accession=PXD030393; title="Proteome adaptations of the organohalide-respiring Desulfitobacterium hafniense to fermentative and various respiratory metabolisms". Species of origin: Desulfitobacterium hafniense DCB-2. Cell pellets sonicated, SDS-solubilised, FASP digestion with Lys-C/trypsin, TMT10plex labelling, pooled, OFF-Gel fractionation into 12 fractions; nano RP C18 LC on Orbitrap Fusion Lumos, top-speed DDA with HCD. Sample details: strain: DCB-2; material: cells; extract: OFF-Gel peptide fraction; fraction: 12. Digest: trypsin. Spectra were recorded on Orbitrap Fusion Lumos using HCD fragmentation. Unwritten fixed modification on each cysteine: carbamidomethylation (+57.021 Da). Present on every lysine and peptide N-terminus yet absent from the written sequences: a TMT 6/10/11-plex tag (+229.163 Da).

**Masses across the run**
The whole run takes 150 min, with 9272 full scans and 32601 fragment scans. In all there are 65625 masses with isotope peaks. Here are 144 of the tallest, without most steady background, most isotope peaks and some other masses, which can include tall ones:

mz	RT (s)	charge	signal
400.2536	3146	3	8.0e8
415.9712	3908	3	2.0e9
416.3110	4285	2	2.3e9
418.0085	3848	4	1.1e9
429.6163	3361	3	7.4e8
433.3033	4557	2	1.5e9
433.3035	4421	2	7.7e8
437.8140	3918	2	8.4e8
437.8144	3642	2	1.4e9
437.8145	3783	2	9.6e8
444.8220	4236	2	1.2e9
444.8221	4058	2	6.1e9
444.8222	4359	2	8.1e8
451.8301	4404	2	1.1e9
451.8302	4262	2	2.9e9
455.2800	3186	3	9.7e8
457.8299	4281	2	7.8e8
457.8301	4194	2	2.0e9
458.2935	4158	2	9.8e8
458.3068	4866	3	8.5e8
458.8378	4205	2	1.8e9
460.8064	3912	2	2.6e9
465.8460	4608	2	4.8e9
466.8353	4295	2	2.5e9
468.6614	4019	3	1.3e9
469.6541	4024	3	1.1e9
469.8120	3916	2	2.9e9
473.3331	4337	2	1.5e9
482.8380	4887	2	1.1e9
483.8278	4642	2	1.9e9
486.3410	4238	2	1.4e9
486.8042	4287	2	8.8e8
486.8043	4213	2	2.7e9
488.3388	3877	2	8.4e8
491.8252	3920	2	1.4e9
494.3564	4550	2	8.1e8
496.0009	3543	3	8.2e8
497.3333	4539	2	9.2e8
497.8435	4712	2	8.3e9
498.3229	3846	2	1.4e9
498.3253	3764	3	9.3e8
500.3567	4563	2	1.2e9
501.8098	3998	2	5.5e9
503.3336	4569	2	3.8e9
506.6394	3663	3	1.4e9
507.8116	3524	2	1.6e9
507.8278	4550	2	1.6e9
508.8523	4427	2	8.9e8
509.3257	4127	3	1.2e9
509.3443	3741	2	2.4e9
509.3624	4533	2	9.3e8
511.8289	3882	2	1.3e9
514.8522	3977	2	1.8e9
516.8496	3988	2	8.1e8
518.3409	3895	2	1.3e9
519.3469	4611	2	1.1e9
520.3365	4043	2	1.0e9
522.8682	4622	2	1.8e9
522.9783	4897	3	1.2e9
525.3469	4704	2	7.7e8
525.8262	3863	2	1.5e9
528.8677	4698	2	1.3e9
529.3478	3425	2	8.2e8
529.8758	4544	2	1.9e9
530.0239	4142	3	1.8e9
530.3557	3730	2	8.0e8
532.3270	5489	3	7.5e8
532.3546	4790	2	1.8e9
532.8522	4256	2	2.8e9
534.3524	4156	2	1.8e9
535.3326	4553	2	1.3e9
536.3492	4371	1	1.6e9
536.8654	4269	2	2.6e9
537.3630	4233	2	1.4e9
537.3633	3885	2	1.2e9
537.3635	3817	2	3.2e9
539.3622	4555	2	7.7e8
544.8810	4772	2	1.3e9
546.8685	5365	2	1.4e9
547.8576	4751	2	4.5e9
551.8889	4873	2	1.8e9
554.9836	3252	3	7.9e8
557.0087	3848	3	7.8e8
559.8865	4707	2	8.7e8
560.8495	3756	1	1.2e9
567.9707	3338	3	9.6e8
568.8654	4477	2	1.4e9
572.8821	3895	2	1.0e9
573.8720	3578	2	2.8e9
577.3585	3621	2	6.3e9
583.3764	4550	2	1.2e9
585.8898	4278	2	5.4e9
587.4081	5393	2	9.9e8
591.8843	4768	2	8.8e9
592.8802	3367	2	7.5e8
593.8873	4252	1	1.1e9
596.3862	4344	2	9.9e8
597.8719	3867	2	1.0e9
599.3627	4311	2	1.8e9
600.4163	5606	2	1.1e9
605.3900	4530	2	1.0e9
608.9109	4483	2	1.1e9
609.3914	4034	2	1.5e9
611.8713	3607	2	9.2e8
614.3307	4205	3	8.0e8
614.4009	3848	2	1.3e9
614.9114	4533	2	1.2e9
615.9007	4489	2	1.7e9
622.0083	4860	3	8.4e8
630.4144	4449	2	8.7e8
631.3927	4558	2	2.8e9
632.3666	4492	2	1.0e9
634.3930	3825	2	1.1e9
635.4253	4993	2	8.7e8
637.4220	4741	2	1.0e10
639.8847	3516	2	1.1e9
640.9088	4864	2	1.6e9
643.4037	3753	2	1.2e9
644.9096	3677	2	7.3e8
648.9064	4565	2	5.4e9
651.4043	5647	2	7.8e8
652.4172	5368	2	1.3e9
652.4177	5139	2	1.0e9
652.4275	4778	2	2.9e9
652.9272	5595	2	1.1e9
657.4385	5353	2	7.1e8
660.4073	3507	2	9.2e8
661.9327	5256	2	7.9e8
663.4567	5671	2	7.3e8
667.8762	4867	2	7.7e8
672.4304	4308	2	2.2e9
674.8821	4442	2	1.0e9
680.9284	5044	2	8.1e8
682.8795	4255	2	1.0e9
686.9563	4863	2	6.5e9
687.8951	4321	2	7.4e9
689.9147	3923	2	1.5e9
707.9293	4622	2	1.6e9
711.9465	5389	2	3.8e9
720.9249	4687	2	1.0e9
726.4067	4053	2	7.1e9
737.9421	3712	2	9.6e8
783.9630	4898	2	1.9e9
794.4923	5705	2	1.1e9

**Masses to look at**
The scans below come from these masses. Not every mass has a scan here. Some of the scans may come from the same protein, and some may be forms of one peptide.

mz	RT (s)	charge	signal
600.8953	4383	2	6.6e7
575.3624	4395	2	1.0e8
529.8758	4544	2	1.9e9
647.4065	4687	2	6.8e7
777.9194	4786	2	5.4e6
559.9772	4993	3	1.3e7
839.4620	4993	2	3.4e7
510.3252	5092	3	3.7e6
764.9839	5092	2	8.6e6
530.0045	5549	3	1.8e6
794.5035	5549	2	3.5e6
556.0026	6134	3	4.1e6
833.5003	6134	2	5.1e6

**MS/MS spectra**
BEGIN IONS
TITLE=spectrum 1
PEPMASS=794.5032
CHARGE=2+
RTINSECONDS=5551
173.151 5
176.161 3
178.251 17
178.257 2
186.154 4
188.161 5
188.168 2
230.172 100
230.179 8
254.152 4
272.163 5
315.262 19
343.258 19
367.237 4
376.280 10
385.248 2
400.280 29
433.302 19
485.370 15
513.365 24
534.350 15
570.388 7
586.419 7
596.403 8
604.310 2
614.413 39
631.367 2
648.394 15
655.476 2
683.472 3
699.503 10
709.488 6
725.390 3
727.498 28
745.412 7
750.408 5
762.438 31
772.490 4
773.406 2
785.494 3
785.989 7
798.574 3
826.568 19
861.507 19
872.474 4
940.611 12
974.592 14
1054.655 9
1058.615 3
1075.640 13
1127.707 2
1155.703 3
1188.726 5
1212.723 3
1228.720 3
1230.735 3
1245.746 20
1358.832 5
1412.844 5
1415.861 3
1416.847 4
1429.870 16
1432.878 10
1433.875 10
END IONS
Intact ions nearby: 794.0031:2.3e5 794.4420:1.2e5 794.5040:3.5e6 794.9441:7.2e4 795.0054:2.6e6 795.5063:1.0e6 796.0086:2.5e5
Marked peaks: 376.280: y1, 433.302: y2, 534.350: y3, 648.394: y4, 762.438: y5, 861.507: y6, 974.592: y7, 1075.640: y8, 1188.726: y9, 1245.746: y10, 343.258: b1, 400.280: b2, 513.365: b3, 614.413: b4, 727.498: b5, 826.568: b6, 940.611: b7, 1054.655: b8, 1155.703: b9, 1212.723: b10, 631.367: y4-17, 745.412: y5-17, 1058.615: y8-17, 1228.720: y10-17, 596.403: b4-18, 709.488: b5-18, 315.262: a1, 485.370: a3, 586.419: a4, 699.503: a5, 798.574: a6, 1127.707: a9, 785.494: p-18^2, 785.989: p-17^2, 254.152: internal GLT-18, 272.163: internal GLT, 385.248: internal GLTL, 230.172: cleaved tag
Call: IGLTLVNNTGK
Conf.: 0.99
Alternative assignments: none in contention
From: Diguanylate cyclase (Dhaf_0567, B8FUY7)

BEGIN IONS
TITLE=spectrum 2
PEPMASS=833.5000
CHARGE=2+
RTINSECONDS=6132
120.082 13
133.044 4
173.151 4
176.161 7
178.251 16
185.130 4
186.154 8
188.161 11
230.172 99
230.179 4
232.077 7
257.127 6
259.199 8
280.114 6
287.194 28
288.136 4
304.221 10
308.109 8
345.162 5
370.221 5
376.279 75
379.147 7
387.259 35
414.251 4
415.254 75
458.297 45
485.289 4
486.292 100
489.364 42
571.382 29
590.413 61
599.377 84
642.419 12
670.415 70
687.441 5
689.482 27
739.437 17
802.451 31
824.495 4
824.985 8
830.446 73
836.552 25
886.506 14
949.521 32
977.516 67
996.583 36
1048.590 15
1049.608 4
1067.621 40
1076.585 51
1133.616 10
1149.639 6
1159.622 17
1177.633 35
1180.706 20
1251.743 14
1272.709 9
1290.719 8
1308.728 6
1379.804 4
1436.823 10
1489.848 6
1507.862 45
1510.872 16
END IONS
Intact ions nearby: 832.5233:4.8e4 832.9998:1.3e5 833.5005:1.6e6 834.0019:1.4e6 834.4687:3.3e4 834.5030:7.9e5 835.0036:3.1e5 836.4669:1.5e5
Marked peaks: 376.279: y1, 489.364: y2, 590.413: y3, 689.482: y4, 836.552: y5, 996.583: y6, 1067.621: y7, 1180.706: y8, 1251.743: y9, 1379.804: y10, 287.194: b1, 415.254: b2, 486.292: b3, 599.377: b4, 670.415: b5, 830.446: b6, 977.516: b7, 1076.585: b8, 1177.633: b9, 1290.719: b10, 1049.608: y7-18, 1159.622: b9-18, 1272.709: b10-18, 259.199: a1, 387.259: a2, 458.297: a3, 571.382: a4, 642.419: a5, 802.451: a6, 949.521: a7, 1048.590: a8, 1149.639: a9, 824.495: p-18^2, 824.985: p-17^2, 185.130: internal AL, 232.077: internal AC, 280.114: internal CF-28, 308.109: internal CF, 345.162: internal LAC, 379.147: internal ACF, 120.082: imm F, 133.044: imm C(cam), 230.172: cleaved tag
Call: GQALACFVTLK
Conf.: 0.99
Alternative assignments: none in contention
From: Acetyl-coenzyme A synthetase (acsA, B8FTY5)

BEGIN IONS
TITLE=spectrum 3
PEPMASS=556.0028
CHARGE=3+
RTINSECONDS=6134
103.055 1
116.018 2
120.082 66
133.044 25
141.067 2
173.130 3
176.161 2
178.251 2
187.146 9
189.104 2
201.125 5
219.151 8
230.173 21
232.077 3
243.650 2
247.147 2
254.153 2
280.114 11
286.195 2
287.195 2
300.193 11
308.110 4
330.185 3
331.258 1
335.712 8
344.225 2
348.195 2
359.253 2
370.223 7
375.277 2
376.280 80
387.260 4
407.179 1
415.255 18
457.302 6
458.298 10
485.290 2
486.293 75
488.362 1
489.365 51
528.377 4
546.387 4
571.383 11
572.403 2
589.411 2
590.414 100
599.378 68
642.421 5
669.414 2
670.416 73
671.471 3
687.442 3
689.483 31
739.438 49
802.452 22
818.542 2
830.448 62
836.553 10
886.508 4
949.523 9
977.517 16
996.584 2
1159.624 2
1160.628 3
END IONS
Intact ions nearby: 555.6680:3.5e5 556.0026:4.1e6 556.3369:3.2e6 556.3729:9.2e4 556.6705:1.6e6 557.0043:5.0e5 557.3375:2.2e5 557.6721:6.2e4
The same neutral mass as scan 2, in a different charge state and at about the same time. The peaks in common include that scan's b6, b7, y1, y2, y3, y4, y5 and y6.
Marked peaks: 376.280: y1, 489.365: y2, 590.414: y3, 689.483: y4, 836.553: y5, 996.584: y6, 287.195: b1, 415.255: b2, 486.293: b3, 599.378: b4, 670.416: b5, 830.448: b6, 977.517: b7, 359.253: y1-17, 572.403: y3-18, 671.471: y4-18, 818.542: y5-18, 1159.624: b9-18, 387.260: a2, 458.298: a3, 571.383: a4, 642.421: a5, 802.452: a6, 949.523: a7, 173.130: internal VT-28, 201.125: internal VT, 219.151: internal FV-28, 232.077: internal AC, 247.147: internal FV, 280.114: internal CF-28, 308.110: internal CF, 330.185: internal FVT-18, 348.195: internal FVT, 407.179: internal CFV, 120.082: imm F, 133.044: imm C(cam), 230.173: cleaved tag, 1160.628: b9-18 isotope
Call: GQALACFVTLK
Conf.: 0.99
Alternative assignments: none in contention
From: Acetyl-coenzyme A synthetase (acsA, B8FTY5)

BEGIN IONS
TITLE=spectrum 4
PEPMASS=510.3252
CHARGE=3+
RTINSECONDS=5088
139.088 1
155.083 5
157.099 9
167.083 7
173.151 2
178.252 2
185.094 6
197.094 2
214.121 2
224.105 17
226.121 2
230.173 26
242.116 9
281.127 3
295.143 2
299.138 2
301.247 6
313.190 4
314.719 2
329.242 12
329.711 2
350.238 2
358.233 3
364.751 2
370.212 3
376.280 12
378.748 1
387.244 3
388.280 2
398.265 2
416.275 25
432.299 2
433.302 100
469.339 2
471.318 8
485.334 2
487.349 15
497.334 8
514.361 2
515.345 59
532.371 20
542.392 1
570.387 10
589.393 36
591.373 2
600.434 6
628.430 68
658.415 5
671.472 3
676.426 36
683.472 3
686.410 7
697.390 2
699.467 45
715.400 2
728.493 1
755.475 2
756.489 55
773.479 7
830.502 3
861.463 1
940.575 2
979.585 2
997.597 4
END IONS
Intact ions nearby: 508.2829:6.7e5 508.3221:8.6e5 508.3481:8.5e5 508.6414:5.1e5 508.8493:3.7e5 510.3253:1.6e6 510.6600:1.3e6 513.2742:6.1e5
Marked peaks: 376.280: y1, 433.302: y2, 532.371: y3, 589.393: y4, 676.426: y5, 773.479: y6, 387.244: y6^2, 830.502: y7, 329.242: b1, 416.275: b2, 515.345: b3, 628.430: b4, 699.467: b5, 756.489: b6, 940.575: b8, 997.597: b9, 514.361: y3-18, 658.415: y5-18, 329.711: y5-18^2, 755.475: y6-18, 398.265: b2-18, 497.334: b3-18, 979.585: b9-18, 301.247: a1, 388.280: a2, 487.349: a3, 600.434: a4, 671.472: a5, 728.493: a6, 155.083: internal GP, 157.099: internal GV, 167.083: internal PS-18, 185.094: internal PS, 214.121: internal GVG, 224.105: internal GPS-18, 226.121: internal AGP, 242.116: internal GPS, 299.138: internal GPSG, 230.173: cleaved tag
Call: VSVLAGPSGVGK
Conf.: 0.99
Alternative assignments: none in contention
From: Small ribosomal subunit biogenesis GTPase RsgA (rsgA, B8FS71)

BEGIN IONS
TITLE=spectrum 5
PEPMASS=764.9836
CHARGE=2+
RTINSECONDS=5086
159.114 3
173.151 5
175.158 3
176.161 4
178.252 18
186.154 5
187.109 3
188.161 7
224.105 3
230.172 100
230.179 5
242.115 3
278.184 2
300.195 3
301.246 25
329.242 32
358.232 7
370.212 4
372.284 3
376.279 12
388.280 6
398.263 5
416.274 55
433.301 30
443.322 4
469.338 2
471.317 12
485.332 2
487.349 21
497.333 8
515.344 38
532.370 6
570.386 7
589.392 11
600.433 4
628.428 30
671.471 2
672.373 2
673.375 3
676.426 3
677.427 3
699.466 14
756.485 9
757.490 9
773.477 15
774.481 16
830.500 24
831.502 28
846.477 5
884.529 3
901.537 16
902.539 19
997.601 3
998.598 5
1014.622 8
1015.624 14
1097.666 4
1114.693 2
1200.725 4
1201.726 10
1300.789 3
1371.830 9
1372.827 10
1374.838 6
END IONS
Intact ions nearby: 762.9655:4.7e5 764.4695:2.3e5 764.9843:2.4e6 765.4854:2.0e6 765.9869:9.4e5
The same neutral mass as scan 4, in a different charge state and at about the same time. The peaks in common include that scan's b9, y1, y2, y3, y4, y5, y6 and y7.
Marked peaks: 376.279: y1, 433.301: y2, 532.370: y3, 589.392: y4, 676.426: y5, 773.477: y6, 830.500: y7, 901.537: y8, 1014.622: y9, 1200.725: y11, 329.242: b1, 416.274: b2, 515.344: b3, 628.428: b4, 699.466: b5, 756.485: b6, 997.601: b9, 398.263: b2-18, 497.333: b3-18, 301.246: a1, 388.280: a2, 487.349: a3, 600.433: a4, 671.471: a5, 159.114: internal SV-28, 187.109: internal SV, 224.105: internal GPS-18, 242.115: internal GPS, 300.195: internal SVL, 230.172: cleaved tag
Call: VSVLAGPSGVGK
Conf.: 0.99
Alternative assignments: none in contention
From: Small ribosomal subunit biogenesis GTPase RsgA (rsgA, B8FS71)

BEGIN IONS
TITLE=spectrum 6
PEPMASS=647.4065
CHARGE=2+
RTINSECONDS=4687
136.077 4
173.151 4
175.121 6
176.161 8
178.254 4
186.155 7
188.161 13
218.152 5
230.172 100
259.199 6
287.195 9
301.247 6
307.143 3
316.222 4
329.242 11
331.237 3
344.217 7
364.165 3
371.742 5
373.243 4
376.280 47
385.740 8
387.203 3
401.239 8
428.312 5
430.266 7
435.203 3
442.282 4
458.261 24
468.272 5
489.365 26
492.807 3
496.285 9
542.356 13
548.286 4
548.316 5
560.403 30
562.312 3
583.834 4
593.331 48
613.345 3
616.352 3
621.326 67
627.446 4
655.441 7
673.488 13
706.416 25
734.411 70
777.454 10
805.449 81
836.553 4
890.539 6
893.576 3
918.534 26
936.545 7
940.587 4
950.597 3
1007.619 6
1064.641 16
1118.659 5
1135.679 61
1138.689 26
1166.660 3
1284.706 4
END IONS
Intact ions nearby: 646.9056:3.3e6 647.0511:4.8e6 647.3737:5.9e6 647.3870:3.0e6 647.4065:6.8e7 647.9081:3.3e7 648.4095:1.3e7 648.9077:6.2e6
Marked peaks: 376.280: y1, 489.365: y2, 560.403: y3, 673.488: y4, 836.553: y5, 893.576: y6, 950.597: y7, 1007.619: y8, 287.195: b1, 344.217: b2, 401.239: b3, 458.261: b4, 621.326: b5, 734.411: b6, 805.449: b7, 918.534: b8, 259.199: a1, 316.222: a2, 373.243: a3, 430.266: a4, 593.331: a5, 706.416: a6, 777.454: a7, 890.539: a8, 136.077: imm Y, 230.172: cleaved tag
Call: GGGGYLAIK
Conf.: 0.99
Alternative assignments: none in contention
From: Acetyl-coenzyme A synthetase (acsA, B8FTY5)
Probably mixed in: VVNLPSCPVKPDR [z=3] - 175.121: y1, 387.203: y3, 428.312: b2, 542.356: b3, 655.441: b4, 940.587: y6, 1284.706: y9

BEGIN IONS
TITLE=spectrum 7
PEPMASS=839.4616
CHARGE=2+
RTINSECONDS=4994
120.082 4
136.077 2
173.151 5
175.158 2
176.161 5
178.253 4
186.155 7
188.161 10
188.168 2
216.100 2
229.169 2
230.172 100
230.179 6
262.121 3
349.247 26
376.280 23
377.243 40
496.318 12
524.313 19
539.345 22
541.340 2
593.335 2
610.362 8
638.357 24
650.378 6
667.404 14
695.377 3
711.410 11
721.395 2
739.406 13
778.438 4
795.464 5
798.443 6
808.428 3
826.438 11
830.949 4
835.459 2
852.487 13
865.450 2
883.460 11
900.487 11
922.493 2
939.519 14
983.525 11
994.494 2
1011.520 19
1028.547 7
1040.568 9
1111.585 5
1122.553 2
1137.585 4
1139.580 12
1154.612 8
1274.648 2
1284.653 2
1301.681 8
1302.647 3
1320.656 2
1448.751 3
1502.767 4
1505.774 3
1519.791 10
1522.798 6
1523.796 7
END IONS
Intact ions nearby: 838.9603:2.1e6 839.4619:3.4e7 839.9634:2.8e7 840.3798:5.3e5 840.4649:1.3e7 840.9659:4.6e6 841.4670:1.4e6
Marked peaks: 376.280: y1, 539.345: y2, 667.404: y3, 795.464: y4, 852.487: y5, 939.519: y6, 1040.568: y7, 1154.612: y8, 1301.681: y9, 377.243: b1, 524.313: b2, 638.357: b3, 739.406: b4, 826.438: b5, 883.460: b6, 1011.520: b7, 1139.580: b8, 1302.647: b9, 650.378: y3-17, 778.438: y4-17, 835.459: y5-17, 922.493: y6-17, 1137.585: y8-17, 1284.653: y9-17, 721.395: b4-18, 808.428: b5-18, 865.450: b6-18, 994.494: b7-17, 1122.553: b8-17, 349.247: a1, 496.318: a2, 610.362: a3, 711.410: a4, 798.443: a5, 983.525: a7, 1111.585: a8, 1274.648: a9, 830.949: p-17^2, 216.100: internal NT, 262.121: internal FN, 120.082: imm F, 136.077: imm Y, 230.172: cleaved tag
Call: FFNTSGQQYK
Conf.: 0.99
Alternative assignments: none in contention
From: Arsenate reductase and related (Dhaf_2269, B8FST9)

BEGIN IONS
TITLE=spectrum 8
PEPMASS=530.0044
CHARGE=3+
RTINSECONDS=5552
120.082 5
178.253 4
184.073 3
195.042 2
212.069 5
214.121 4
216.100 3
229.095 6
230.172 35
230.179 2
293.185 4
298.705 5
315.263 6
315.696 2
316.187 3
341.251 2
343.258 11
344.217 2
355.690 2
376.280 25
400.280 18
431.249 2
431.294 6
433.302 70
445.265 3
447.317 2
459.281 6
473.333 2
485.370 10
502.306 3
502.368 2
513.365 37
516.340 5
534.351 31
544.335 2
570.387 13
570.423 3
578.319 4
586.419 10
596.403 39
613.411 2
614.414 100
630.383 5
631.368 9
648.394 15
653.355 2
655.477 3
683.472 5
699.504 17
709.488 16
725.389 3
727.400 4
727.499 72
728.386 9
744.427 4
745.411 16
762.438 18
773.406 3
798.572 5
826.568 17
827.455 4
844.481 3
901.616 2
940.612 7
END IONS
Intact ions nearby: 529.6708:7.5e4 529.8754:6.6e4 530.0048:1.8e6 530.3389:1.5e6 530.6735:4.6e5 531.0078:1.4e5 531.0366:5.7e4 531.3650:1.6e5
The same neutral mass as scan 1, in a different charge state and at about the same time. Recurring here: that scan's b5, b6, b7, y1, y2, y3, y4 and y5.
Marked peaks: 376.280: y1, 433.302: y2, 534.351: y3, 648.394: y4, 762.438: y5, 343.258: b1, 400.280: b2, 513.365: b3, 614.414: b4, 727.499: b5, 826.568: b6, 940.612: b7, 516.340: y3-18, 630.383: y4-18, 631.368: y4-17, 315.696: y4-18^2, 316.187: y4-17^2, 744.427: y5-18, 745.411: y5-17, 844.481: y6-17, 596.403: b4-18, 709.488: b5-18, 315.263: a1, 485.370: a3, 586.419: a4, 699.504: a5, 798.572: a6, 214.121: internal VN, 216.100: internal NT, 229.095: internal NN, 230.172: cleaved tag
Call: IGLTLVNNTGK
Conf.: 0.99
Alternative assignments: none in contention
From: Diguanylate cyclase (Dhaf_0567, B8FUY7)

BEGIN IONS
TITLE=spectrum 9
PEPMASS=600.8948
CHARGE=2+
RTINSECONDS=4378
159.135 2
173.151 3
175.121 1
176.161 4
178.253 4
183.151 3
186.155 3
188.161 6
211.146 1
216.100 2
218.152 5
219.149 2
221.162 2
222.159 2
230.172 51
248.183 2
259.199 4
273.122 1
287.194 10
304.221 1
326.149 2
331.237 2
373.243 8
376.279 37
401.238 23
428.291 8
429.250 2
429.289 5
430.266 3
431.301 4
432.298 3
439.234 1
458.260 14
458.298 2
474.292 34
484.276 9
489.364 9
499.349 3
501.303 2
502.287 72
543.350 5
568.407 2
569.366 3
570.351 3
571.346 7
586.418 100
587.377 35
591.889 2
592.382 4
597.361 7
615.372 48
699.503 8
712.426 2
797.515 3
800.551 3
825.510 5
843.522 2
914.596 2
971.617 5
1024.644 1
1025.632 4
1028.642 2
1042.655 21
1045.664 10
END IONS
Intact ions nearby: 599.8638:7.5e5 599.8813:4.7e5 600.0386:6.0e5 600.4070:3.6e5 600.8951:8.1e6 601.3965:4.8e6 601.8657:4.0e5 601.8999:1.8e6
Marked peaks: 376.279: y1, 489.364: y2, 586.418: y3, 699.503: y4, 800.551: y5, 914.596: y6, 287.194: b1, 401.238: b2, 502.287: b3, 615.372: b4, 712.426: b5, 825.510: b6, 568.407: y3-18, 484.276: b3-18, 597.361: b4-18, 259.199: a1, 373.243: a2, 474.292: a3, 587.377: a4, 797.515: a6, 591.889: p-18^2, 592.382: p-17^2, 183.151: internal IP-28, 211.146: internal IP, 216.100: internal NT, 230.172: cleaved tag
Call: GNTIPLK
Conf.: 0.99
Alternative assignments: none in contention
From: Acetyl-coenzyme A synthetase (acsA, B8FTY5)

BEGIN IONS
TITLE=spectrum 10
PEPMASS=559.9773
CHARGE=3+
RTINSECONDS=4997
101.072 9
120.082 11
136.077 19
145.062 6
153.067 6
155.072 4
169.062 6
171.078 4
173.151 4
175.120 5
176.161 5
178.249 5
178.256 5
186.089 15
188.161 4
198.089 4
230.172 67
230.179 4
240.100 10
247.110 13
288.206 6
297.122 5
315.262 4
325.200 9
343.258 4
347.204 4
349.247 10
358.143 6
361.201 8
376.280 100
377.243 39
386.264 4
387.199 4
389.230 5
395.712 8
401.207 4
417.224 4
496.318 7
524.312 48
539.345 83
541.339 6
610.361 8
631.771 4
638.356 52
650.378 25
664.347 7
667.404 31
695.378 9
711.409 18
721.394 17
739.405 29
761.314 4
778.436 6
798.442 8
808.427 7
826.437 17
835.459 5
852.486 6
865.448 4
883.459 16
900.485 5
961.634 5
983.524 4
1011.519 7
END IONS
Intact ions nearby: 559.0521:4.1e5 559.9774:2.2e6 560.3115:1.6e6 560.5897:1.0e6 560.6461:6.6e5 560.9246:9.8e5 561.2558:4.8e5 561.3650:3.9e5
Same neutral mass as scan 7, at another charge and at about the same time. Shared peaks include that scan's b4, b5, b6, b7, y1, y2, y3 and y5.
Marked peaks: 376.280: y1, 539.345: y2, 667.404: y3, 852.486: y5, 377.243: b1, 524.312: b2, 638.356: b3, 739.405: b4, 826.437: b5, 883.459: b6, 1011.519: b7, 650.378: y3-17, 778.436: y4-17, 835.459: y5-17, 721.394: b4-18, 808.427: b5-18, 865.448: b6-18, 349.247: a1, 496.318: a2, 610.361: a3, 711.409: a4, 798.442: a5, 983.524: a7, 145.062: internal SG, 186.089: internal GQ, 101.072: imm Q, 120.082: imm F, 136.077: imm Y, 230.172: cleaved tag
Call: FFNTSGQQYK
Conf.: 0.99
Alternative assignments: none in contention
From: Arsenate reductase and related (Dhaf_2269, B8FST9)

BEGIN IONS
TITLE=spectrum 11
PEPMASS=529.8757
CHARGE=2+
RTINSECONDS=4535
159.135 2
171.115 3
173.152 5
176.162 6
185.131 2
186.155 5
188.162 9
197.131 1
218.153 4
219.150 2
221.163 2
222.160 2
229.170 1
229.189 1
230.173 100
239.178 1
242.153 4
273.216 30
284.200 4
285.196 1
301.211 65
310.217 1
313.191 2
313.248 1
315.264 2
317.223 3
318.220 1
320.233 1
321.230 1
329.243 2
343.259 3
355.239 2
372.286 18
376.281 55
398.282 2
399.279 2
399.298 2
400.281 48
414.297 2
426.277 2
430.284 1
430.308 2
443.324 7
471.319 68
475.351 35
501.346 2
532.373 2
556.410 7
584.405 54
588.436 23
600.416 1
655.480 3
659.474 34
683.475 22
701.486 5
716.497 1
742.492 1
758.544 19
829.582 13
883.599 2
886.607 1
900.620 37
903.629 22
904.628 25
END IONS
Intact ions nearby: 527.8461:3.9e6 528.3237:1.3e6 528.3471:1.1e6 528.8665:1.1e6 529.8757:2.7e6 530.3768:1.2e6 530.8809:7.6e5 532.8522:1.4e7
Marked peaks: no assignments
Call: not identified

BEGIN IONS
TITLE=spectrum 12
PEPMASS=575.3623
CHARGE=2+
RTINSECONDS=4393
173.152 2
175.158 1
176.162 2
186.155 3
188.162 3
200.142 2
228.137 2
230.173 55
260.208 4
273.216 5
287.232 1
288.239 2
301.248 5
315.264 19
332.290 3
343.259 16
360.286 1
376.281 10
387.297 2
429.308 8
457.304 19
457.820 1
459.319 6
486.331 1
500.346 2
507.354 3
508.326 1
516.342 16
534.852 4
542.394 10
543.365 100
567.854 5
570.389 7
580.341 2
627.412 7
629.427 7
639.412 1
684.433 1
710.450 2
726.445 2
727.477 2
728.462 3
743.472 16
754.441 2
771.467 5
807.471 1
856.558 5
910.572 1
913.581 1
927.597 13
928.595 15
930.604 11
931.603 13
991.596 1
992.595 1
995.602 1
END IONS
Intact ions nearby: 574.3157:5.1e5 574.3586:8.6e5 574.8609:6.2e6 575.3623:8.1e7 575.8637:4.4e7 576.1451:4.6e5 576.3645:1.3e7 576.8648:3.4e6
Marked peaks: 376.281: y1, 580.341: y3, 807.471: y6, 343.259: b1, 457.304: b3, 570.389: b4, 627.412: b5, 459.319: y2-64, 516.342: y3-64, 629.427: y4-64, 743.472: y6-64, 710.450: b6-64, 315.264: a1, 429.308: a3, 542.394: a4, 543.365: p-64^2, 228.137: internal GGI, 230.173: cleaved tag
Call: LGGIGM(ox)K
Conf.: 0.98
Alternative assignments: none in contention
From: Ig domain protein group 2 domain protein (Dhaf_3550, B8FQA7)

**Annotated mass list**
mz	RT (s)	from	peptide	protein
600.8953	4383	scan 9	GNTIPLK	acsA
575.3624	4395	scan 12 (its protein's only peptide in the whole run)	LGGIGM(ox)K	Ig domain protein group 2 domain protein (B8FQA7) (rests on one peptide)
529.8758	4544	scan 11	no label	-
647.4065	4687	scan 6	GGGGYLAIK	acsA
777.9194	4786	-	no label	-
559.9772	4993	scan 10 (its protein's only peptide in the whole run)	FFNTSGQQYK	Arsenate reductase and related (B8FST9) (rests on one peptide)
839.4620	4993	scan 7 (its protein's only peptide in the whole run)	FFNTSGQQYK	Arsenate reductase and related (B8FST9) (rests on one peptide)
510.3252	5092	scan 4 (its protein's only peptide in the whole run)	VSVLAGPSGVGK	rsgA (rests on one peptide)
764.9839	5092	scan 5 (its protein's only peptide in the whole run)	VSVLAGPSGVGK	rsgA (rests on one peptide)
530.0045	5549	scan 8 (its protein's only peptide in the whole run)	IGLTLVNNTGK	Diguanylate cyclase (B8FUY7) (rests on one peptide)
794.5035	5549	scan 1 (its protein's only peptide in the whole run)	IGLTLVNNTGK	Diguanylate cyclase (B8FUY7) (rests on one peptide)
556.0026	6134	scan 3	GQALACFVTLK	acsA
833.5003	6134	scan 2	GQALACFVTLK	acsA

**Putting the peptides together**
- Scans 2, 3, 6 and 9: 3 peptides of Acetyl-coenzyme A synthetase (acsA, B8FTY5). These scans cover residues 193-199, 457-465 and 554-564 of its 643 residues.